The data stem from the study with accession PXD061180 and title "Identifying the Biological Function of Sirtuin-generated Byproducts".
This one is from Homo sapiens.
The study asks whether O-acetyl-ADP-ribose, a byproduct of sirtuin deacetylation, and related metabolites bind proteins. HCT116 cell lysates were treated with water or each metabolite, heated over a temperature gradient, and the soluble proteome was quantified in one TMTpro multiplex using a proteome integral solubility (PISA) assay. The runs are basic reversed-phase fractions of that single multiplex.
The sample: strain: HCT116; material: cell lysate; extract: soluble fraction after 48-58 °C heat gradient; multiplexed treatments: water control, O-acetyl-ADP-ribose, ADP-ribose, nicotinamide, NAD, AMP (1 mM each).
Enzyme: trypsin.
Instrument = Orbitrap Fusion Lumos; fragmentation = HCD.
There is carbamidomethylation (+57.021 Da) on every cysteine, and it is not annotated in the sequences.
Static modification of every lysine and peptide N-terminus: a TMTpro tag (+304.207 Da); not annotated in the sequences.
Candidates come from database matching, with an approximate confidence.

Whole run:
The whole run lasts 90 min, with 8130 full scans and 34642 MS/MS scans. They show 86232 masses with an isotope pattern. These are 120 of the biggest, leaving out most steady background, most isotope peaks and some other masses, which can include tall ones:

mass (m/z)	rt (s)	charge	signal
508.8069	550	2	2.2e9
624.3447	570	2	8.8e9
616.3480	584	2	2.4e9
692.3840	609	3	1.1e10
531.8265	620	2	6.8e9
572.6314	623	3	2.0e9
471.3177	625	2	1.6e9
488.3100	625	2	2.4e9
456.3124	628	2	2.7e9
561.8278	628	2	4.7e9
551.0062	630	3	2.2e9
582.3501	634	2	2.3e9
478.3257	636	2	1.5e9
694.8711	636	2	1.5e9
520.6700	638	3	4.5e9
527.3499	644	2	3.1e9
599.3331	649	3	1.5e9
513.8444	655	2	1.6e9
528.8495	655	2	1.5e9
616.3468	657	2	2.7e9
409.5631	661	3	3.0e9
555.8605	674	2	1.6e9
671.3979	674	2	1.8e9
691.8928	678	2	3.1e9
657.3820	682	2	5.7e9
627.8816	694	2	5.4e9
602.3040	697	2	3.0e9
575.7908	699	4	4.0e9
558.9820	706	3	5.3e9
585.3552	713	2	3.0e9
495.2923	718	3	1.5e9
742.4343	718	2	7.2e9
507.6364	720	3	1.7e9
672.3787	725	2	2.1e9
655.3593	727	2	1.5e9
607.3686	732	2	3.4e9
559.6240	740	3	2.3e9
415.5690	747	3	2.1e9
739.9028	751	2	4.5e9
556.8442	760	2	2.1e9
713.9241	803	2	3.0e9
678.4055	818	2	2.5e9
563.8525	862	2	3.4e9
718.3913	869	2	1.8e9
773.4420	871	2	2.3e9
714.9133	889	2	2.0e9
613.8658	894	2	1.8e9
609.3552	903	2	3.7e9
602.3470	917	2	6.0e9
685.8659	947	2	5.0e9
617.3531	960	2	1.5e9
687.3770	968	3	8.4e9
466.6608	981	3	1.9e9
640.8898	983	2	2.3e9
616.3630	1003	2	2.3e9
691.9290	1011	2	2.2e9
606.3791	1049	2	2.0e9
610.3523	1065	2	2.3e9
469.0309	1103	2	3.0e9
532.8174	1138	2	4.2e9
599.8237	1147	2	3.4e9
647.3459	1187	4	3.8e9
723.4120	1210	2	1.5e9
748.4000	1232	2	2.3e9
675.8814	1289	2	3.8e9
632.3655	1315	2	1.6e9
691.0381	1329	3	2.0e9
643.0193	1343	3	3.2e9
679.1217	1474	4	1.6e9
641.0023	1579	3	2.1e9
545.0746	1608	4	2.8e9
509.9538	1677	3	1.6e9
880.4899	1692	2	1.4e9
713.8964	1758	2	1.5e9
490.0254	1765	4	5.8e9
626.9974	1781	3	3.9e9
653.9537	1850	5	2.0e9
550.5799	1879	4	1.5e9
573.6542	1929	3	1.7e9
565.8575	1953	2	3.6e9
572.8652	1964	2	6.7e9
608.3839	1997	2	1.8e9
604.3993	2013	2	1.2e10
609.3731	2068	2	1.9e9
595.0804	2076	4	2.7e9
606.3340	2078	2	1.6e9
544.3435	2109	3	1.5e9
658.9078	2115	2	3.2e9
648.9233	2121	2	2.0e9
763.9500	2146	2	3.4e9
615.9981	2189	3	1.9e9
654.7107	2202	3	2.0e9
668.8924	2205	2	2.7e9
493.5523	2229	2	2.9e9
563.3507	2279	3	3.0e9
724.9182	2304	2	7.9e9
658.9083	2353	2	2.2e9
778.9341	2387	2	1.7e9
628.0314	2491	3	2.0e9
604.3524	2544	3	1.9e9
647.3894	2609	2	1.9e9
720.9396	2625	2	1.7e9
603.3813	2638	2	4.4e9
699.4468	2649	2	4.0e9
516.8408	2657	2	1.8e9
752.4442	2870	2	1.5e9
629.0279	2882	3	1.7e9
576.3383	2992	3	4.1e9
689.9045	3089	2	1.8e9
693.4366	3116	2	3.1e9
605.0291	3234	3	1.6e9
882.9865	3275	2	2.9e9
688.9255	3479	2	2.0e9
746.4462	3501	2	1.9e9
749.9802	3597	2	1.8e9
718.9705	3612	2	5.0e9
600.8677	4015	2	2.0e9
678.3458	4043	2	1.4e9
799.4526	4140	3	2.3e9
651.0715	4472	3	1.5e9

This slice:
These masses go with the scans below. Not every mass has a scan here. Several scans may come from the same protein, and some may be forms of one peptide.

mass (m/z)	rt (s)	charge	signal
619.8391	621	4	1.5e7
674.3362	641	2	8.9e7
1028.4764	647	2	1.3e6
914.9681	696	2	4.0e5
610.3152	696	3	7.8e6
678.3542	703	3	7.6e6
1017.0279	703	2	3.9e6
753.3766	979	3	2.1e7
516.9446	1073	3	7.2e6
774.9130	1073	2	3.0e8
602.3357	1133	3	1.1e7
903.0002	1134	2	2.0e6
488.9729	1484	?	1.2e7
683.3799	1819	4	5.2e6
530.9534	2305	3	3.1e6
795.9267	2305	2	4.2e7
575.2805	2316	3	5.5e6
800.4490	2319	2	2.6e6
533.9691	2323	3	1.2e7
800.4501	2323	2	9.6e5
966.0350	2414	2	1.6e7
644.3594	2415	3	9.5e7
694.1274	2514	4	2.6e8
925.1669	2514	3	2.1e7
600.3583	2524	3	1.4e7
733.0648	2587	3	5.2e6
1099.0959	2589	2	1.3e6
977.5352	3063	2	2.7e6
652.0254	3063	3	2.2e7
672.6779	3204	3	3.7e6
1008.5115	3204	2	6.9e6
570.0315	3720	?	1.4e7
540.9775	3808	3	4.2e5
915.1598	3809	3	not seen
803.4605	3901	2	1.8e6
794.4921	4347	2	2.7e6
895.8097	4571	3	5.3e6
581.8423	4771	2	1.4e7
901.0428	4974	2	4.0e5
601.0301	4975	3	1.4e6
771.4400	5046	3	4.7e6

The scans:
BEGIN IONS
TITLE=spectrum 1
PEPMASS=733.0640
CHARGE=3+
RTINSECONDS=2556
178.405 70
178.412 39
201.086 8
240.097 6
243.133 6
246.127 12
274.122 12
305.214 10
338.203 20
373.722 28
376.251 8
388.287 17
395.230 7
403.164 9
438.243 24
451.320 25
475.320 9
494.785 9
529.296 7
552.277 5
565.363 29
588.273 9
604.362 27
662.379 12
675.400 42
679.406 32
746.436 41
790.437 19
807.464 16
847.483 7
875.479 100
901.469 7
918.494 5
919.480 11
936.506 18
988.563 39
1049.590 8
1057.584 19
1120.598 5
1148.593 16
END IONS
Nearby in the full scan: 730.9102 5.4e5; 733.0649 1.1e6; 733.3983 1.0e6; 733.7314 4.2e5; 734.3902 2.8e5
Peptide matches: {"AVEAAELCLEQNNK": "99%"}
Protein: Uroporphyrinogen-III synthase (Mgu, P10746)
Assigned peaks: {"875.479": "b6", "675.400": "b4", "746.436": "b5", "988.563": "b7", "679.406": "y3", "565.363": "y2", "604.362": "b3", "451.320": "y1", "790.437": "y4-NH3", "936.506": "y5", "807.464": "y4", "1148.593": "b8", "662.379": "y3-NH3", "274.122": "int LC", "246.127": "int LC-CO", "919.480": "y5-NH3", "305.214": "tag ion", "475.320": "b2", "403.164": "int ELC", "201.086": "int EA", "376.251": "b1", "1049.590": "y6", "847.483": "a6", "243.133": "int EL", "1120.598": "a8", "918.494": "y5-H2O"}

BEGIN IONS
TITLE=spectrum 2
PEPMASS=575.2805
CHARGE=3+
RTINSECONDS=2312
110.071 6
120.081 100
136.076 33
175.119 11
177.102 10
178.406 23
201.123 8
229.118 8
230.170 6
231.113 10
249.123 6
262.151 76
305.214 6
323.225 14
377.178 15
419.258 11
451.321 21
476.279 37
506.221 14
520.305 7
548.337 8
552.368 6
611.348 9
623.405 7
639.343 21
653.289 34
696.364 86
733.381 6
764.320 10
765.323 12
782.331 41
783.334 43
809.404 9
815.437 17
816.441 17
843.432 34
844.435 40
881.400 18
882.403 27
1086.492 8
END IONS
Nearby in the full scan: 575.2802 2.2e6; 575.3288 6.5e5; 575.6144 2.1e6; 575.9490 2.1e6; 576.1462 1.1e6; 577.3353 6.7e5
Peptide matches: {"NGYGFVEFEDSR": "99%"}
Protein: Serine/arginine-rich splicing factor 6 (SRSF6, Q13247)
Assigned peaks: {"120.081": "immonium F", "696.364": "b4", "262.151": "y2", "782.331": "y6", "476.279": "b2", "653.289": "y5", "843.432": "b5", "136.076": "immonium Y", "639.343": "b3", "881.400": "y7", "816.441": "a5 iso1", "815.437": "a5", "377.178": "y3", "506.221": "y4", "175.119": "y1", "419.258": "b1", "764.320": "y6-H2O", "611.348": "a3", "229.118": "int VE", "201.123": "int VE-CO", "305.214": "tag ion"}

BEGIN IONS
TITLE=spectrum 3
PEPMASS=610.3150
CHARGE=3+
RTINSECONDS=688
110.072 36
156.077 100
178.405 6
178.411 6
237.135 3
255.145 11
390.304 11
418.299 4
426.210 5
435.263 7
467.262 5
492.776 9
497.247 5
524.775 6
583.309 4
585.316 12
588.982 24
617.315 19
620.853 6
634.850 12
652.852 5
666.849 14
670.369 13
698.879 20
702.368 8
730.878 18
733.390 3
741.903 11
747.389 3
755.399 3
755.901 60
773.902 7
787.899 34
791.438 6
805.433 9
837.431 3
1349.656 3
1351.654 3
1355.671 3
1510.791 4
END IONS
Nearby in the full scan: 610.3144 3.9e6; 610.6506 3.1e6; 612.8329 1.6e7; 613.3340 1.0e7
Peptide matches: {"IM[+15.9949]RPDDANVAGNVH": "98%"}
Protein: Cytosolic acyl coenzyme A thioester hydrolase (ACOT7, O00154)
Assigned peaks: {"156.077": "y1", "110.072": "immonium H", "787.899": "b12²⁺", "588.982": "p-CH4SO³⁺", "617.315": "b8²⁺", "730.878": "b11²⁺", "666.849": "b9²⁺", "390.304": "a1", "255.145": "y2", "702.368": "b10²⁺", "524.775": "b6²⁺", "467.262": "b5²⁺", "426.210": "y4", "497.247": "y5", "418.299": "b1", "1510.791": "b12-CH4SO", "837.431": "b13²⁺", "237.135": "y2-H2O"}

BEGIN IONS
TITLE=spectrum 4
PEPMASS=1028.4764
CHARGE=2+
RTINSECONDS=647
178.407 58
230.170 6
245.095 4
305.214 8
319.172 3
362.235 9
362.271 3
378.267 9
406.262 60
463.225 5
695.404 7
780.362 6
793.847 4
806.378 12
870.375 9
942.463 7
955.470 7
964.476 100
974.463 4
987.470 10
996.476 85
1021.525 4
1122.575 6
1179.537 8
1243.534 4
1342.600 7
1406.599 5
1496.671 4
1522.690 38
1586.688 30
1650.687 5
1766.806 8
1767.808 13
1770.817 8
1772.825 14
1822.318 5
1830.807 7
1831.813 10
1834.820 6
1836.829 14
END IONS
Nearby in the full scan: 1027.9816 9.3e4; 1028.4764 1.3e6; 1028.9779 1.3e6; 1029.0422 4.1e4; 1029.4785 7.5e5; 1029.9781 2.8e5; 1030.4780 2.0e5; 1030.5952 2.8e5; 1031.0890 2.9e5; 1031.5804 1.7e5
Peptide matches: {"TPM[+15.9949]YGSQTPM[+15.9949]YGSGSR": "90%"}
Protein: Transcription elongation factor SPT5 (SUPT5H, O00267)
Assigned peaks: {"996.476": "p-CH4SO²⁺", "406.262": "b1", "1586.688": "y15-CH4SO", "806.378": "y8-CH4SO", "378.267": "a1", "870.375": "y8", "1179.537": "y12-CH4SO", "305.214": "tag ion", "1342.600": "y13-CH4SO", "1122.575": "b8-CH4SO", "1650.687": "y15", "1406.599": "y13", "463.225": "y5", "1243.534": "y12", "1021.525": "b7-CH4SO", "319.172": "y3"}

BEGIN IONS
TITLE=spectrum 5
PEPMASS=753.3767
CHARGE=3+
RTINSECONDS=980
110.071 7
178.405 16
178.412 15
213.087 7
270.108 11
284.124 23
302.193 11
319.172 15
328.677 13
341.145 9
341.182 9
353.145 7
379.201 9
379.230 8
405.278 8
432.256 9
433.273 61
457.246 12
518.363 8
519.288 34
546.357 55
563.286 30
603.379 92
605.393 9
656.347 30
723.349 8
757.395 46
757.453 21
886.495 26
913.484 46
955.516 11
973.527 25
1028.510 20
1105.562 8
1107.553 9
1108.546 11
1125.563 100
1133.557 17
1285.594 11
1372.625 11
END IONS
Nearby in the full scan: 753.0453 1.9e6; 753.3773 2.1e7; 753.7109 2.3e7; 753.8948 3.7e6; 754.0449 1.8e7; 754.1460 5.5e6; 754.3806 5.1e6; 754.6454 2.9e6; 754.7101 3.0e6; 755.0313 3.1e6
Peptide matches: {"QIGPGESCPDGVTHSISGR": "99%"}
Protein: CUB domain-containing protein 1 (CDCP1, Q9H5V8)
Assigned peaks: {"1125.563": "y11", "603.379": "b3", "433.273": "b1", "546.357": "b2", "757.395": "y7", "913.484": "y9", "519.288": "y5", "656.347": "y6", "563.286": "y11²⁺", "886.495": "b6", "973.527": "b7", "284.124": "int PGE", "757.453": "b5", "1028.510": "y10", "1133.557": "b8", "319.172": "y3", "328.677": "y6²⁺", "457.246": "y9²⁺", "1372.625": "y13", "1108.546": "y11-NH3", "955.516": "b7-H2O", "270.108": "int PDG", "1285.594": "y12", "341.145": "int GPGE", "379.201": "y7²⁺", "432.256": "y4", "1107.553": "y11-H2O", "1105.562": "a8", "518.363": "a2", "405.278": "a1", "213.087": "int PD", "110.071": "immonium H"}

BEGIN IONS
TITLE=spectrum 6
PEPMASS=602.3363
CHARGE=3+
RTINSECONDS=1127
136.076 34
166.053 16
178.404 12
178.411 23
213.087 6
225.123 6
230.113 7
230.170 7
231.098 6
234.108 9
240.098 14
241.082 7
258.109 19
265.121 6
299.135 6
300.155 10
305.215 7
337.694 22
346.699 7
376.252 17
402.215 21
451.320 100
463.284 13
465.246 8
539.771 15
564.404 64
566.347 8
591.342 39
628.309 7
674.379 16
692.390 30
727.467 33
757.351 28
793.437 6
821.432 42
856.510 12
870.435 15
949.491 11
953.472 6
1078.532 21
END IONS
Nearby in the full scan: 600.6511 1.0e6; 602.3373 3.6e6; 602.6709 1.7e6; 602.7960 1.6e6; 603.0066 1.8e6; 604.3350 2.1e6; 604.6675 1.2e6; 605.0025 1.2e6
Peptide matches: {"ASQTEQEYLK": "99%"}
Protein: Protein SAAL1 (SAAL1, Q96ER3)
Assigned peaks: {"451.320": "y1", "564.404": "y2", "821.432": "b5", "591.342": "b3", "136.076": "immonium Y", "727.467": "y3", "692.390": "b4", "1078.532": "b7", "258.109": "int EQ", "376.252": "b1", "674.379": "b4-H2O", "240.098": "int EQ-H2O", "463.284": "b2", "856.510": "y4", "949.491": "b6", "305.215": "tag ion", "230.113": "int QT", "231.098": "int TE", "793.437": "a5", "213.087": "int TE-H2O"}

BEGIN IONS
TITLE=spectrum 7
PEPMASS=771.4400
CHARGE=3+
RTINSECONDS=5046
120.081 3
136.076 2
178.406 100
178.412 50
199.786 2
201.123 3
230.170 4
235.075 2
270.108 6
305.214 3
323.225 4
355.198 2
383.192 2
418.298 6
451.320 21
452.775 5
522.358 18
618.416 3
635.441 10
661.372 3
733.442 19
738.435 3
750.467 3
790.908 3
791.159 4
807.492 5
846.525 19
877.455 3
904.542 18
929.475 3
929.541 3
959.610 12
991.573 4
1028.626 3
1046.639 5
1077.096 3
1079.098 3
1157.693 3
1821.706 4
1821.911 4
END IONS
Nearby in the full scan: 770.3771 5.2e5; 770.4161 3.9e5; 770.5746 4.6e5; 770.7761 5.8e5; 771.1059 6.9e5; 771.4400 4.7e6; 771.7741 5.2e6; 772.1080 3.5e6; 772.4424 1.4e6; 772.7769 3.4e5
Peptide matches: {"LSLDLLSQM[+15.9949]SPGDLAK": "99%"}
Protein: E3 ubiquitin-protein ligase LRSAM1 (LRSAM1, Q6UWE0)
Assigned peaks: {"451.320": "y1", "733.442": "b4", "846.525": "b5", "522.358": "y2", "904.542": "y6", "959.610": "b6", "635.441": "y3", "418.298": "b1", "270.108": "int PGD", "452.775": "y6²⁺", "807.492": "y5", "1046.639": "b7", "991.573": "y7", "305.214": "tag ion", "750.467": "y4", "1028.626": "b7-H2O", "201.123": "int SL", "618.416": "b3", "383.192": "int PGDL", "235.075": "int M[+15.9949]S"}

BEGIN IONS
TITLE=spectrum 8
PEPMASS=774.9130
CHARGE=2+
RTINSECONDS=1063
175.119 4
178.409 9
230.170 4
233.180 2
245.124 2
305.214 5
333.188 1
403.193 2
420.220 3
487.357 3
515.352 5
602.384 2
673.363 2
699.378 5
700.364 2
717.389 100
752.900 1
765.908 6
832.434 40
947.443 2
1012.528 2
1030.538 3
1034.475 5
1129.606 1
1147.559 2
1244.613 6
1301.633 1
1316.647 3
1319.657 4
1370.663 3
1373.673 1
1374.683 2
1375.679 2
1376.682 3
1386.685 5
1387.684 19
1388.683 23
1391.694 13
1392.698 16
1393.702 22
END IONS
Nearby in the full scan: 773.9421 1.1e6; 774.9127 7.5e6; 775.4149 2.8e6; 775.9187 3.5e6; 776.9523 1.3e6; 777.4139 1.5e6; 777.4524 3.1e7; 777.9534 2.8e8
Peptide matches: {"PLSDDPTVSASR": "99%"}
Protein: Proteasome assembly chaperone 2 (PSMG2, Q969U7)
Assigned peaks: {"717.389": "y7", "832.434": "b5", "765.908": "p-H2O²⁺", "1034.475": "y10", "515.352": "b2", "305.214": "tag ion", "699.378": "y7-H2O", "175.119": "y1", "1030.538": "b7", "420.220": "y4", "487.357": "a2", "700.364": "y7-NH3", "947.443": "y9", "1147.559": "y11", "1012.528": "b7-H2O", "602.384": "b3", "245.124": "y2-NH3", "403.193": "y4-NH3", "1129.606": "b8", "333.188": "y3"}

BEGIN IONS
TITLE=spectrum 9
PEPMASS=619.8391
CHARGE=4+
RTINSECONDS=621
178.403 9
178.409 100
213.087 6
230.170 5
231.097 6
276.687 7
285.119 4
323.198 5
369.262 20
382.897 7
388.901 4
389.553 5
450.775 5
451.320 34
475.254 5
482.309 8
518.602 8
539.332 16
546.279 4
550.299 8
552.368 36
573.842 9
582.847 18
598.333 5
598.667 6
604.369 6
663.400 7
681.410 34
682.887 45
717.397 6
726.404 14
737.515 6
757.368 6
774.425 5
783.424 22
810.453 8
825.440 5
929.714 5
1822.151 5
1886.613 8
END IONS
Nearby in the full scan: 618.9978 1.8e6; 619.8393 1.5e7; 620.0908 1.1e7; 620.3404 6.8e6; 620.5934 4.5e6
Peptide matches: {"KPENSAESNTEETK": "99%"}
Protein: Protein SAAL1 (SAAL1, Q96ER3)
Assigned peaks: {"682.887": "b7²⁺", "552.368": "y2", "451.320": "y1", "681.410": "y3", "783.424": "b9²⁺", "369.262": "b1²⁺", "582.847": "b5²⁺", "539.332": "b4²⁺", "726.404": "b8²⁺", "573.842": "b5-H2O²⁺", "810.453": "y4", "482.309": "b3²⁺", "663.400": "y3-H2O", "276.687": "y2²⁺", "737.515": "b1", "757.368": "y11²⁺", "231.097": "int TE", "717.397": "b8-H2O²⁺", "213.087": "int TE-H2O", "825.440": "b10-NH3²⁺", "774.425": "b9-H2O²⁺"}

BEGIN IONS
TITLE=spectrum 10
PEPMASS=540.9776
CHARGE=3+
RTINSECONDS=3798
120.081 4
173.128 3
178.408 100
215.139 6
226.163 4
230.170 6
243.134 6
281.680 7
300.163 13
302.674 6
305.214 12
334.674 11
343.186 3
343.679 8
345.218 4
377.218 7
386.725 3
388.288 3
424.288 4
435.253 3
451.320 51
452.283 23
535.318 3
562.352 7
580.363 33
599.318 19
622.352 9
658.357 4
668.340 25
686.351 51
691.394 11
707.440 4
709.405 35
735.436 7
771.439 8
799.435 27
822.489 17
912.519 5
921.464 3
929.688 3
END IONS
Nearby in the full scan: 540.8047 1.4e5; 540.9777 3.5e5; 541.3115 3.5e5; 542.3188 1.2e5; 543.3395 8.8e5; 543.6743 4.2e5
Peptide matches: {"FM[+15.9949]SLLEEK": "99%"}
Protein: Metaxin-1 (MTX1, Q13505)
Assigned peaks: {"451.320": "y1", "686.351": "b3", "709.405": "y3", "580.363": "y2", "799.435": "b4", "668.340": "b3-H2O", "452.283": "b1", "599.318": "b2", "822.489": "y4", "305.214": "tag ion", "691.394": "y3-H2O", "622.352": "b3-CH4SO", "771.439": "a4", "562.352": "y2-H2O", "281.680": "y2-H2O²⁺", "735.436": "b4-CH4SO", "215.139": "int LE-CO", "243.134": "int LE", "912.519": "b5", "120.081": "immonium F", "424.288": "a1", "658.357": "a3", "226.163": "y1²⁺", "535.318": "b2-CH4SO"}

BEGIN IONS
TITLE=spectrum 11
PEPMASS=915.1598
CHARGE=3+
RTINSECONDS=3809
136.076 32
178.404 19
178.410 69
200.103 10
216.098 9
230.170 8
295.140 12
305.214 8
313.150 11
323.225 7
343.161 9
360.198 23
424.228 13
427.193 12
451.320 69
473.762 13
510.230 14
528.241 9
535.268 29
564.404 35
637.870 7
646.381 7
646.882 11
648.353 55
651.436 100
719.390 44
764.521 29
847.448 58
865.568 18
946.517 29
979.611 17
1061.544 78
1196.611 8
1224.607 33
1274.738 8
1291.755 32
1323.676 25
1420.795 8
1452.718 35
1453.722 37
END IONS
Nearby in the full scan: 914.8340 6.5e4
Peptide matches: {"DDIAQVDYVEPSQNTISLK": "99%"}
Protein: Transcription elongation factor SPT5 (SUPT5H, O00267)
Assigned peaks: {"651.436": "y3", "1061.544": "b7", "451.320": "y1", "847.448": "b5", "648.353": "b3", "719.390": "b4", "1453.722": "b10 iso1", "1452.718": "b10", "564.404": "y2", "1224.607": "b8", "1291.755": "y9", "136.076": "immonium Y", "764.521": "y4", "535.268": "b2", "946.517": "b6", "1323.676": "b9", "865.568": "y5", "979.611": "y6", "427.193": "int PSQN", "295.140": "int PSQ-H2O", "313.150": "int PSQ", "646.882": "y9²⁺ iso1", "200.103": "int AQ", "216.098": "int SQ", "343.161": "int QVD", "528.241": "int PSQNT", "1274.738": "y9-NH3", "1196.611": "a8", "1420.795": "y10", "305.214": "tag ion", "637.870": "y9-NH3²⁺", "646.381": "y9²⁺"}

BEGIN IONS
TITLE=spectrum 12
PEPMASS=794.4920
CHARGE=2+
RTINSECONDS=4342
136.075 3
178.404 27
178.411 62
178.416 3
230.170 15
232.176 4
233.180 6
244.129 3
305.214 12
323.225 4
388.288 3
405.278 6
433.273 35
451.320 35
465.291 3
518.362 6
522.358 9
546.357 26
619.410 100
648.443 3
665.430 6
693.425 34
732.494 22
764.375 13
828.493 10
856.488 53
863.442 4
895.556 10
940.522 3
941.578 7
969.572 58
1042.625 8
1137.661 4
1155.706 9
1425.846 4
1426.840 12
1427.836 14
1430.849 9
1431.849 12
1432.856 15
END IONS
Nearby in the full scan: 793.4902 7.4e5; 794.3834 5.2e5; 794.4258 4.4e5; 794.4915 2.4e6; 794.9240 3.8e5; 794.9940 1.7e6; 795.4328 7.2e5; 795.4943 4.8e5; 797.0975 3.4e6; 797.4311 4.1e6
Peptide matches: {"QLFYLPAK": "99%"}
Protein: Mortality factor 4-like protein 1 (MORF4L1, Q9UBU8)
Assigned peaks: {"619.410": "y3", "969.572": "b5", "856.488": "b4", "451.320": "y1", "433.273": "b1", "693.425": "b3", "546.357": "b2", "732.494": "y4", "305.214": "tag ion", "895.556": "y5", "828.493": "a4", "1155.706": "y7", "522.358": "y2", "1042.625": "y6", "941.578": "a5", "405.278": "a1", "665.430": "a3", "518.362": "a2", "1137.661": "b7", "136.075": "immonium Y"}

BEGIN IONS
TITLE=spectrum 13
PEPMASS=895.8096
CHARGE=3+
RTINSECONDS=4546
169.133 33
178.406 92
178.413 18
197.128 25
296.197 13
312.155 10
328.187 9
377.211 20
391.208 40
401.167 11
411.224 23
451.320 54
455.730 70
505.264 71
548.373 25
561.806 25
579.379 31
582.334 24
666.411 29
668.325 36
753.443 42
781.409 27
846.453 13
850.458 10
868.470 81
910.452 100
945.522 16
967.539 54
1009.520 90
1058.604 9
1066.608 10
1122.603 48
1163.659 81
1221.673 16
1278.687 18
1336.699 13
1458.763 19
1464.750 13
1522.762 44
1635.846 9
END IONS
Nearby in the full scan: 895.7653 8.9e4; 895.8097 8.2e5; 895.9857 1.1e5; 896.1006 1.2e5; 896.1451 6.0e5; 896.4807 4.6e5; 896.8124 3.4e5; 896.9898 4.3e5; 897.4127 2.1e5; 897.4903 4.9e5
Peptide matches: {"SM[+15.9949]EIEVLVDADPVVDSSQK": "99%"}
Protein: Cytosolic acyl coenzyme A thioester hydrolase (ACOT7, O00154)
Assigned peaks: {"910.452": "b5", "1009.520": "b6", "868.470": "y5", "1163.659": "y8", "451.320": "y1", "967.539": "y6", "1122.603": "b7", "1522.762": "b11", "753.443": "y4", "668.325": "b3", "169.133": "int PV-CO", "579.379": "y2", "666.411": "y3", "781.409": "b4", "197.128": "int PV", "582.334": "y8²⁺", "411.224": "int DPVV", "1458.763": "b11-CH4SO", "1278.687": "y9", "945.522": "b6-CH4SO", "1221.673": "b8", "1336.699": "b9", "296.197": "int PVV", "1464.750": "y11", "846.453": "b5-CH4SO", "401.167": "int VDAD", "312.155": "int DPV", "850.458": "y5-H2O", "1066.608": "y7", "328.187": "int LVD", "1058.604": "b7-CH4SO"}

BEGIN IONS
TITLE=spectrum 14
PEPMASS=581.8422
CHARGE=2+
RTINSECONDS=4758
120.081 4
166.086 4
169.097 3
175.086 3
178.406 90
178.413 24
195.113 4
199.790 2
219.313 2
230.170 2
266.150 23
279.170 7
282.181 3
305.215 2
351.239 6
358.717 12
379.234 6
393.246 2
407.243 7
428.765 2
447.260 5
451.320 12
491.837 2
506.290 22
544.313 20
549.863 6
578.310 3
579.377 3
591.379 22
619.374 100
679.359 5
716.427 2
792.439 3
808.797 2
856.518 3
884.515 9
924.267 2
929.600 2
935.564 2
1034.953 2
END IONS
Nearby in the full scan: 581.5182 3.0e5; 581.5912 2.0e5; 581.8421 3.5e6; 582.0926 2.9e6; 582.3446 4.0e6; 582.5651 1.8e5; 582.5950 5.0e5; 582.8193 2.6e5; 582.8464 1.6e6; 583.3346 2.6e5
Peptide matches: {"GSGLPPALF": "98%"}
Protein: Proteasome assembly chaperone 2 (PSMG2, Q969U7)
Assigned peaks: {"619.374": "b4", "266.150": "int PPA", "506.290": "b3", "591.379": "a4", "544.313": "y5", "884.515": "b7", "279.170": "y2", "379.234": "int LPPA", "447.260": "y4", "166.086": "y1", "120.081": "immonium F", "282.181": "int PAL", "856.518": "a7", "716.427": "b5", "305.215": "tag ion"}

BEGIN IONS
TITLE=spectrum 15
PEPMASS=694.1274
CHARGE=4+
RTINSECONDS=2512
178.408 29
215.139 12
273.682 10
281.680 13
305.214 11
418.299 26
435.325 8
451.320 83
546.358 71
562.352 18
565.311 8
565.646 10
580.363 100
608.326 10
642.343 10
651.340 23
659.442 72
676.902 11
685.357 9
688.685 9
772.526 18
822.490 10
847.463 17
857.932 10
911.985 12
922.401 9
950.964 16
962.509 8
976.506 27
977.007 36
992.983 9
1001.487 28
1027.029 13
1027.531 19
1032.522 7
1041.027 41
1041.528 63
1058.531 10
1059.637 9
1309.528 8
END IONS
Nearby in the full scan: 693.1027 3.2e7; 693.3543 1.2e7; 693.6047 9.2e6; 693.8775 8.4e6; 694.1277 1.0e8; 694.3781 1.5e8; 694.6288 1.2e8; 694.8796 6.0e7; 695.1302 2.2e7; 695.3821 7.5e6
Peptide matches: {"LQLLTGEHRPEDEEELEK": "99%"}
Protein: Metaxin-1 (MTX1, Q13505)
Assigned peaks: {"580.363": "y2", "451.320": "y1", "659.442": "b3", "546.358": "b2", "1041.528": "b15²⁺ iso1", "1041.027": "b15²⁺", "977.007": "b14²⁺ iso1", "1001.487": "y14²⁺", "976.506": "b14²⁺", "418.299": "b1", "651.340": "b14³⁺", "562.352": "y2-H2O", "772.526": "b4", "847.463": "b12²⁺", "950.964": "y13²⁺", "281.680": "y2-H2O²⁺", "215.139": "int LT", "911.985": "b13²⁺", "676.902": "b9²⁺", "305.214": "tag ion", "565.646": "b12³⁺ iso1", "608.326": "b13³⁺", "857.932": "y11²⁺", "822.490": "y4", "992.983": "y14-NH3²⁺", "1059.637": "b7", "565.311": "b12³⁺", "1032.522": "b15-NH3²⁺"}

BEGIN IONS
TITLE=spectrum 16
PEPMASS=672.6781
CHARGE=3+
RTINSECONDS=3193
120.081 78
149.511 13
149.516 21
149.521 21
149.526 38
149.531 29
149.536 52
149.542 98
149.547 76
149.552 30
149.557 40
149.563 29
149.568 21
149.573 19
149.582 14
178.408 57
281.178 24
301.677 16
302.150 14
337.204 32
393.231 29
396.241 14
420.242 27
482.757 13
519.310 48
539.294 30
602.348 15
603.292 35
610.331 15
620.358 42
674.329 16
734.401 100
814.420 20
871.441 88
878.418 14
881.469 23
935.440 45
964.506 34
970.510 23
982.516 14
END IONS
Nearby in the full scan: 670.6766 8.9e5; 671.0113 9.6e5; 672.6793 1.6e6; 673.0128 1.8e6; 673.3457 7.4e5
Peptide matches: {"DVTNFTVGGFAPM[+15.9949]SPR": "99%"}
Protein: Transcription elongation factor SPT5 (SUPT5H, O00267)
Assigned peaks: {"734.401": "b4", "871.441": "y9-CH4SO", "120.081": "immonium F", "519.310": "b2", "935.440": "y9", "620.358": "b3", "603.292": "y5", "964.506": "b6-H2O", "539.294": "y5-CH4SO", "420.242": "b1", "970.510": "y10-CH4SO", "881.469": "b5", "814.420": "y8-CH4SO", "674.329": "y6", "602.348": "b3-H2O", "610.331": "y6-CH4SO", "302.150": "y5²⁺", "982.516": "b6", "878.418": "y8"}

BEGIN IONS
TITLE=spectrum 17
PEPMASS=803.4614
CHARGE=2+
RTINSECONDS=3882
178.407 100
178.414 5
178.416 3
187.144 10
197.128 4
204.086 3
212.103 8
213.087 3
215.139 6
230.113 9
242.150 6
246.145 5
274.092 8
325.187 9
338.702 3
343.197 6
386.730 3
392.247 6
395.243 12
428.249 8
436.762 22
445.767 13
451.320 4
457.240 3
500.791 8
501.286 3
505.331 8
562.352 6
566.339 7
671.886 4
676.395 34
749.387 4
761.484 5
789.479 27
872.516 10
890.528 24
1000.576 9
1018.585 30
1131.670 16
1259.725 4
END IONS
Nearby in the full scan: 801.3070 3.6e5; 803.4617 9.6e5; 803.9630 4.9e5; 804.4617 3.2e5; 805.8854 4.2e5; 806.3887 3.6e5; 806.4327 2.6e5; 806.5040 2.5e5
Peptide matches: {"SIGNLTQLQTLN": "99%"}
Protein: E3 ubiquitin-protein ligase LRSAM1 (LRSAM1, Q6UWE0)
Assigned peaks: {"676.395": "b4", "1018.585": "b7", "789.479": "b5", "890.528": "b6", "1131.670": "b8", "872.516": "b6-H2O", "325.187": "int LTQ-H2O", "1000.576": "b7-H2O", "505.331": "b2", "343.197": "int LTQ", "562.352": "b3", "392.247": "b1", "761.484": "a5", "246.145": "y2", "1259.725": "b9", "457.240": "y4-H2O"}

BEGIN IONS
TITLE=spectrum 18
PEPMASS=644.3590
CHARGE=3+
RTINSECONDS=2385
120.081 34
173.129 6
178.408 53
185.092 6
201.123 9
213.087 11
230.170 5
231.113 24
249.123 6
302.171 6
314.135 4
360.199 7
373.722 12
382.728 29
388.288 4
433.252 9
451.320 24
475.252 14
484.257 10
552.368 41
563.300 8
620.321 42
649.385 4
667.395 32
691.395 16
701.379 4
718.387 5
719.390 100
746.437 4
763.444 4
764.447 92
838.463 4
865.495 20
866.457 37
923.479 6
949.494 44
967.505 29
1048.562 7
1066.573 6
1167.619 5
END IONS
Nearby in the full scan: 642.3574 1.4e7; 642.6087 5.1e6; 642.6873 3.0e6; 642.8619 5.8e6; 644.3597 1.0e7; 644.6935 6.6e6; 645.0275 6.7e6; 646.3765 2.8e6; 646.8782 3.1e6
Peptide matches: {"EEGVFTVTPDTK": "99%"}
Protein: CUB domain-containing protein 1 (CDCP1, Q9H5V8)
Assigned peaks: {"719.390": "b4", "764.447": "y4", "949.494": "b6-H2O", "620.321": "b3", "552.368": "y2", "866.457": "b5", "120.081": "immonium F", "667.395": "y3", "382.728": "y4²⁺", "967.505": "b6", "451.320": "y1", "231.113": "int FT-H2O", "865.495": "y5", "691.395": "a4", "373.722": "y4-H2O²⁺", "213.087": "int PD", "433.252": "y5²⁺", "201.123": "int TV", "563.300": "b2", "1048.562": "b7-H2O", "173.129": "int TV-CO", "1066.573": "b7", "185.092": "int PD-CO", "249.123": "int FT", "302.171": "int TVT", "1167.619": "b8", "701.379": "b4-H2O", "649.385": "y3-H2O", "314.135": "int TPD", "838.463": "a5", "746.437": "y4-H2O"}

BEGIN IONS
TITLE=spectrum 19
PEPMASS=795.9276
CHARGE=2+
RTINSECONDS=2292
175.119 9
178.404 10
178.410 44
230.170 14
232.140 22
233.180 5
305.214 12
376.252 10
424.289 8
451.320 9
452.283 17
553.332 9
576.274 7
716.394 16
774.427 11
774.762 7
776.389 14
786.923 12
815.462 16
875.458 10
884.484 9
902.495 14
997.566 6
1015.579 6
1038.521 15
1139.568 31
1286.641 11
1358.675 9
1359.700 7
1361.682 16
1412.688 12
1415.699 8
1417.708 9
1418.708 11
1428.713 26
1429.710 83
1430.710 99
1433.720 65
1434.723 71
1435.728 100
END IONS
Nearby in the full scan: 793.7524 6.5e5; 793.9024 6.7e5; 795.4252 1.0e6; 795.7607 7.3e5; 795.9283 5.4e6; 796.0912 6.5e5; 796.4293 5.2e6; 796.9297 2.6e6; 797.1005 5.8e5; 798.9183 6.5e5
Peptide matches: {"FTYVSLSQEGR": "99%"}
Protein: Cytosolic acyl coenzyme A thioester hydrolase (ACOT7, O00154)
Assigned peaks: {"1139.568": "y10", "232.140": "y2", "452.283": "b1", "815.462": "b4", "716.394": "b3", "1038.521": "y9", "776.389": "y7", "902.495": "b5", "786.923": "p-H2O²⁺", "305.214": "tag ion", "875.458": "y8", "175.119": "y1", "553.332": "b2", "884.484": "b5-H2O", "424.289": "a1", "576.274": "y5", "1359.700": "b9", "1015.579": "b6", "997.566": "b6-H2O"}

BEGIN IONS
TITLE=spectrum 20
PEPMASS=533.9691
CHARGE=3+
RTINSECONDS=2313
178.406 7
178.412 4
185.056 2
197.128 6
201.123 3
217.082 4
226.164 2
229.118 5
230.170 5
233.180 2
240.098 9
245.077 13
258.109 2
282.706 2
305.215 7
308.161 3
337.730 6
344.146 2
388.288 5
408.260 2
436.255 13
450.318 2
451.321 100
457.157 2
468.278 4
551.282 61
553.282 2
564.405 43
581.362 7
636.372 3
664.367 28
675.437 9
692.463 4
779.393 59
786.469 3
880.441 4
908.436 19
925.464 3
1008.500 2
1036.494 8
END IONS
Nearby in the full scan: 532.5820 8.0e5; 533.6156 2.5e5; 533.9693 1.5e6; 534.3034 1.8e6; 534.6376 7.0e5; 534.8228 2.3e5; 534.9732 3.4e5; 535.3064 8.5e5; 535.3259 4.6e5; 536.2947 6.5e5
Peptide matches: {"MDLDEQLK": "99%"}
Protein: Transcription elongation factor SPT5 (SUPT5H, O00267)
Assigned peaks: {"451.321": "y1", "551.282": "b2", "779.393": "b4", "564.405": "y2", "664.367": "b3", "908.436": "b5", "245.077": "int DE", "436.255": "b1", "675.437": "y3-NH3", "240.098": "int EQ-H2O", "1036.494": "b6", "305.215": "tag ion", "229.118": "int DL", "692.463": "y3", "880.441": "a5", "217.082": "int DE-CO", "636.372": "a3", "201.123": "int DL-CO", "1008.500": "a6", "258.109": "int EQ", "282.706": "y2²⁺", "344.146": "int DLD", "408.260": "a1", "226.164": "y1²⁺"}

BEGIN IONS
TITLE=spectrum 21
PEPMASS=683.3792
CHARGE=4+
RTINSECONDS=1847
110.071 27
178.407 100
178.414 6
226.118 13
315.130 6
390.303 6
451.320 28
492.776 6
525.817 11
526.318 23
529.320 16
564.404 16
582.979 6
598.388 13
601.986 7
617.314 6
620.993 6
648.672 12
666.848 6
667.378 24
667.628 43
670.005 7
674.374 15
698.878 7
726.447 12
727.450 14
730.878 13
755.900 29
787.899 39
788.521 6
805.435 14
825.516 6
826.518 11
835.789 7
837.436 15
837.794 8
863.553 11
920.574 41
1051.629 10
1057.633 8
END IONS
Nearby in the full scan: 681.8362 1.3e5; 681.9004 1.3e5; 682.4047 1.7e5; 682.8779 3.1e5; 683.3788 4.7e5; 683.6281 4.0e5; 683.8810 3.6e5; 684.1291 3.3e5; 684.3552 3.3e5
Peptide matches: {"IM[+15.9949]RPDDANVAGNVHGGT[+27.9949]ILK": "40%"}
Protein: Cytosolic acyl coenzyme A thioester hydrolase (ACOT7, O00154), if the peptide is right
Assigned peaks: {"667.628": "p-CH4SO⁴⁺ iso1", "920.574": "y6", "787.899": "b12²⁺", "451.320": "y1", "110.071": "immonium H", "667.378": "p-CH4SO⁴⁺", "529.320": "y7²⁺", "564.404": "y2", "837.436": "b13²⁺", "730.878": "b11²⁺", "863.553": "y5", "1057.633": "y7", "390.303": "a1", "666.848": "b9²⁺", "788.521": "y4-H2O", "617.314": "b8²⁺"}

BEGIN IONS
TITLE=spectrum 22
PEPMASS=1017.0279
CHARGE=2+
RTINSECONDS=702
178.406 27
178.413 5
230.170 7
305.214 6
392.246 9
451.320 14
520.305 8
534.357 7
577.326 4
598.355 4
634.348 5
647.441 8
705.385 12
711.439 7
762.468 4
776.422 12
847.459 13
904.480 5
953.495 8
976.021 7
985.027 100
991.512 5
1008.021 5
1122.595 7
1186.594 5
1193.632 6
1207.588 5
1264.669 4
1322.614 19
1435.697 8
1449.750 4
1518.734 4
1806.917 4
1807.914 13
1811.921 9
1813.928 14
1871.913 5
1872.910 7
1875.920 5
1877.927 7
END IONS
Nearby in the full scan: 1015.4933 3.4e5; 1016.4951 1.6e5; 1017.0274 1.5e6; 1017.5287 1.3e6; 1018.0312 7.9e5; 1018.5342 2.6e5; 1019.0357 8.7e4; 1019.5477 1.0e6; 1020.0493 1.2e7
Peptide matches: {"SQGGAAAGSSEDLM[+15.9949]K": "99%"}
Protein: ADP-ribosylation factor-binding protein GGA1 (GGA1, Q9UJY5)
Assigned peaks: {"985.027": "p-CH4SO²⁺", "1322.614": "b12", "451.320": "y1", "847.459": "b7", "776.422": "b6", "705.385": "b5", "392.246": "b1", "647.441": "y3-CH4SO", "520.305": "b2", "1435.697": "b13", "1122.595": "y8-CH4SO", "534.357": "y2-CH4SO", "711.439": "y3", "305.214": "tag ion", "1193.632": "y9-CH4SO", "634.348": "b4", "1186.594": "y8", "1008.021": "p-H2O²⁺", "904.480": "b8", "991.512": "b9", "1207.588": "b11", "1518.734": "b14-CH4SO", "1264.669": "y10-CH4SO", "762.468": "y4-CH4SO", "577.326": "b3", "1449.750": "y13-CH4SO", "598.355": "y2"}

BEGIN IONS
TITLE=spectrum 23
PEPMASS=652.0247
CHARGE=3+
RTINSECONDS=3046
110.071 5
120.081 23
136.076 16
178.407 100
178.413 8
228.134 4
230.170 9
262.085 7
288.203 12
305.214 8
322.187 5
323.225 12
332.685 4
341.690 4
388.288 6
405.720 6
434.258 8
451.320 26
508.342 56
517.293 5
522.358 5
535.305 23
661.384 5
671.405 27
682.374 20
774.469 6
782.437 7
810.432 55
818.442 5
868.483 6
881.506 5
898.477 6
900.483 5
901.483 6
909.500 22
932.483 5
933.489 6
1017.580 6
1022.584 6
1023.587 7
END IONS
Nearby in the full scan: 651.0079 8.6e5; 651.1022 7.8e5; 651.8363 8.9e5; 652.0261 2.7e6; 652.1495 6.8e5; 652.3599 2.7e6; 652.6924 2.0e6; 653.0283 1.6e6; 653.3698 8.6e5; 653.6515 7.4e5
Peptide matches: {"ETFQVLNM[+15.9949]YGK": "99%"}
Protein: Transcription elongation factor SPT5 (SUPT5H, O00267)
Assigned peaks: {"508.342": "y2", "810.432": "b4", "671.405": "y3", "451.320": "y1", "535.305": "b2", "120.081": "immonium F", "909.500": "b5", "682.374": "b3", "136.076": "immonium Y", "305.214": "tag ion", "434.258": "b1", "262.085": "int NM[+15.9949]", "1023.587": "b6 iso1", "782.437": "a4", "868.483": "y5-CH4SO", "1022.584": "b6", "517.293": "b2-H2O", "818.442": "y4", "932.483": "y5", "881.506": "a5", "228.134": "int QV"}

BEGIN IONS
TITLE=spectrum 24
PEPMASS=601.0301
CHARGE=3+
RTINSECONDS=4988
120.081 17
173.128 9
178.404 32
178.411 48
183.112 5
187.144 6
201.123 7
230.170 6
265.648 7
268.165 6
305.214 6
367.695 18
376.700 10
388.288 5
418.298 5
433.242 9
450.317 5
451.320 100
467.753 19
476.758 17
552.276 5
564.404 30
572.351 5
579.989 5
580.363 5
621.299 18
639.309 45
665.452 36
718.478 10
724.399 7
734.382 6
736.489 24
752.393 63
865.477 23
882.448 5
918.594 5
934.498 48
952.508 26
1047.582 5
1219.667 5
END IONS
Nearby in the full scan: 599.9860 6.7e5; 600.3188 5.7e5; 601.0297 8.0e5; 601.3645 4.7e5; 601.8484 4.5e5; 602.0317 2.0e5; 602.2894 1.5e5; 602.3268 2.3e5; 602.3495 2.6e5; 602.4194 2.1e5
Peptide matches: {"SCSLLSLATIK": "99%"}
Protein: E3 ubiquitin-protein ligase LRSAM1 (LRSAM1, Q6UWE0)
Assigned peaks: {"451.320": "y1", "752.393": "b4", "934.498": "b6-H2O", "639.309": "b3", "665.452": "y3", "564.404": "y2", "952.508": "b6", "736.489": "y4", "865.477": "b5", "621.299": "b3-H2O", "718.478": "y4-H2O", "173.128": "int SL-CO", "201.123": "int SL", "724.399": "a4", "305.214": "tag ion", "734.382": "b4-H2O", "1219.667": "b9-H2O", "552.276": "b2", "918.594": "y6-H2O", "183.112": "int SL-H2O", "1047.582": "b7-H2O"}

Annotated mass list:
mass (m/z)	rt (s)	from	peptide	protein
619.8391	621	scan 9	KPENSAESNTEETK	SAAL1
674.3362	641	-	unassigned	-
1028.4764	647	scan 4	TPM[+15.9949]YGSQTPM[+15.9949]YGSGSR	SUPT5H
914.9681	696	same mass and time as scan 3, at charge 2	IM[+15.9949]RPDDANVAGNVH	ACOT7
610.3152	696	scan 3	IM[+15.9949]RPDDANVAGNVH	ACOT7
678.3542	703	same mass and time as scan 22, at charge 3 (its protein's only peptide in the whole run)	SQGGAAAGSSEDLM[+15.9949]K	GGA1 (rests on one peptide)
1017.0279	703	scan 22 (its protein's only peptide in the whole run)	SQGGAAAGSSEDLM[+15.9949]K	GGA1 (rests on one peptide)
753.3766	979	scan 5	QIGPGESCPDGVTHSISGR	CDCP1
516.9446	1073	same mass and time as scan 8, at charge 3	PLSDDPTVSASR	PSMG2
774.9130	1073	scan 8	PLSDDPTVSASR	PSMG2
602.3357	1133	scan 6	ASQTEQEYLK	SAAL1
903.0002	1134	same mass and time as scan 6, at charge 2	ASQTEQEYLK	SAAL1
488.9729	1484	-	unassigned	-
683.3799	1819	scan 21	IM[+15.9949]RPDDANVAGNVHGGT[+27.9949]ILK (only a guess)	ACOT7, if the peptide is right
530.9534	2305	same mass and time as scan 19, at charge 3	FTYVSLSQEGR	ACOT7
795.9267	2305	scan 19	FTYVSLSQEGR	ACOT7
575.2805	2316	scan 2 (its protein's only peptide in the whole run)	NGYGFVEFEDSR	SRSF6 (rests on one peptide)
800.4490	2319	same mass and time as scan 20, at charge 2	MDLDEQLK	SUPT5H
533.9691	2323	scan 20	MDLDEQLK	SUPT5H
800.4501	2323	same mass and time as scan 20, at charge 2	MDLDEQLK	SUPT5H
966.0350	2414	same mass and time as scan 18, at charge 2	EEGVFTVTPDTK	CDCP1
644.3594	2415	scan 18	EEGVFTVTPDTK	CDCP1
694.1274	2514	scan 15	LQLLTGEHRPEDEEELEK	MTX1
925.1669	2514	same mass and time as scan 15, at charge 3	LQLLTGEHRPEDEEELEK	MTX1
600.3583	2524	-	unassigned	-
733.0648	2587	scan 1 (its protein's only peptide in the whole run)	AVEAAELCLEQNNK	Mgu (rests on one peptide)
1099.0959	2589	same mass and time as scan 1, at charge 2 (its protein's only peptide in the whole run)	AVEAAELCLEQNNK	Mgu (rests on one peptide)
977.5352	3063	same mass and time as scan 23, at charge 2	ETFQVLNM[+15.9949]YGK	SUPT5H
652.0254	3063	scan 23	ETFQVLNM[+15.9949]YGK	SUPT5H
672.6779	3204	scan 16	DVTNFTVGGFAPM[+15.9949]SPR	SUPT5H
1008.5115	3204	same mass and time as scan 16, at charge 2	DVTNFTVGGFAPM[+15.9949]SPR	SUPT5H
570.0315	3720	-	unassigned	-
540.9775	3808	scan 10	FM[+15.9949]SLLEEK	MTX1
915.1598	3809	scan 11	DDIAQVDYVEPSQNTISLK	SUPT5H
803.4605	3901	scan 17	SIGNLTQLQTLN	LRSAM1
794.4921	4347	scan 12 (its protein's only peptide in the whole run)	QLFYLPAK	MORF4L1 (rests on one peptide)
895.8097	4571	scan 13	SM[+15.9949]EIEVLVDADPVVDSSQK	ACOT7
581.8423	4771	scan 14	GSGLPPALF	PSMG2
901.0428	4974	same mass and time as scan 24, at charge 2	SCSLLSLATIK	LRSAM1
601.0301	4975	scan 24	SCSLLSLATIK	LRSAM1
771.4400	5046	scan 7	LSLDLLSQM[+15.9949]SPGDLAK	LRSAM1

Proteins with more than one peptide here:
- Scans 3, 13 and 19: 3 peptides of Cytosolic acyl coenzyme A thioester hydrolase (ACOT7, O00154). These scans cover residues 59-72, 303-321 and 330-340 of its 380 residues. Scan 21 may belong here too.
- Scans 4, 11, 16, 20 and 23: 5 peptides of Transcription elongation factor SPT5 (SUPT5H, O00267). These scans cover residues 288-306, 556-566, 653-668, 768-783 and 1067-1074 of its 1087 residues.
- Scans 5 and 18: 2 peptides of CUB domain-containing protein 1 (CDCP1, Q9H5V8). These scans cover residues 148-166 and 543-554 of its 836 residues.
- Scans 6 and 9: 2 peptides of Protein SAAL1 (SAAL1, Q96ER3). These scans cover residues 335-344 and 369-382 of its 474 residues.
- Scans 7, 17 and 24: 3 peptides of E3 ubiquitin-protein ligase LRSAM1 (LRSAM1, Q6UWE0). These scans cover residues 74-84, 122-133 and 595-610 of its 723 residues.
- Scans 8 and 14: 2 peptides of Proteasome assembly chaperone 2 (PSMG2, Q969U7). These scans cover residues 233-244 and 256-264 of its 264 residues.
- Scans 10 and 15: 2 peptides of Metaxin-1 (MTX1, Q13505). These scans cover residues 245-252 and 300-317 of its 466 residues.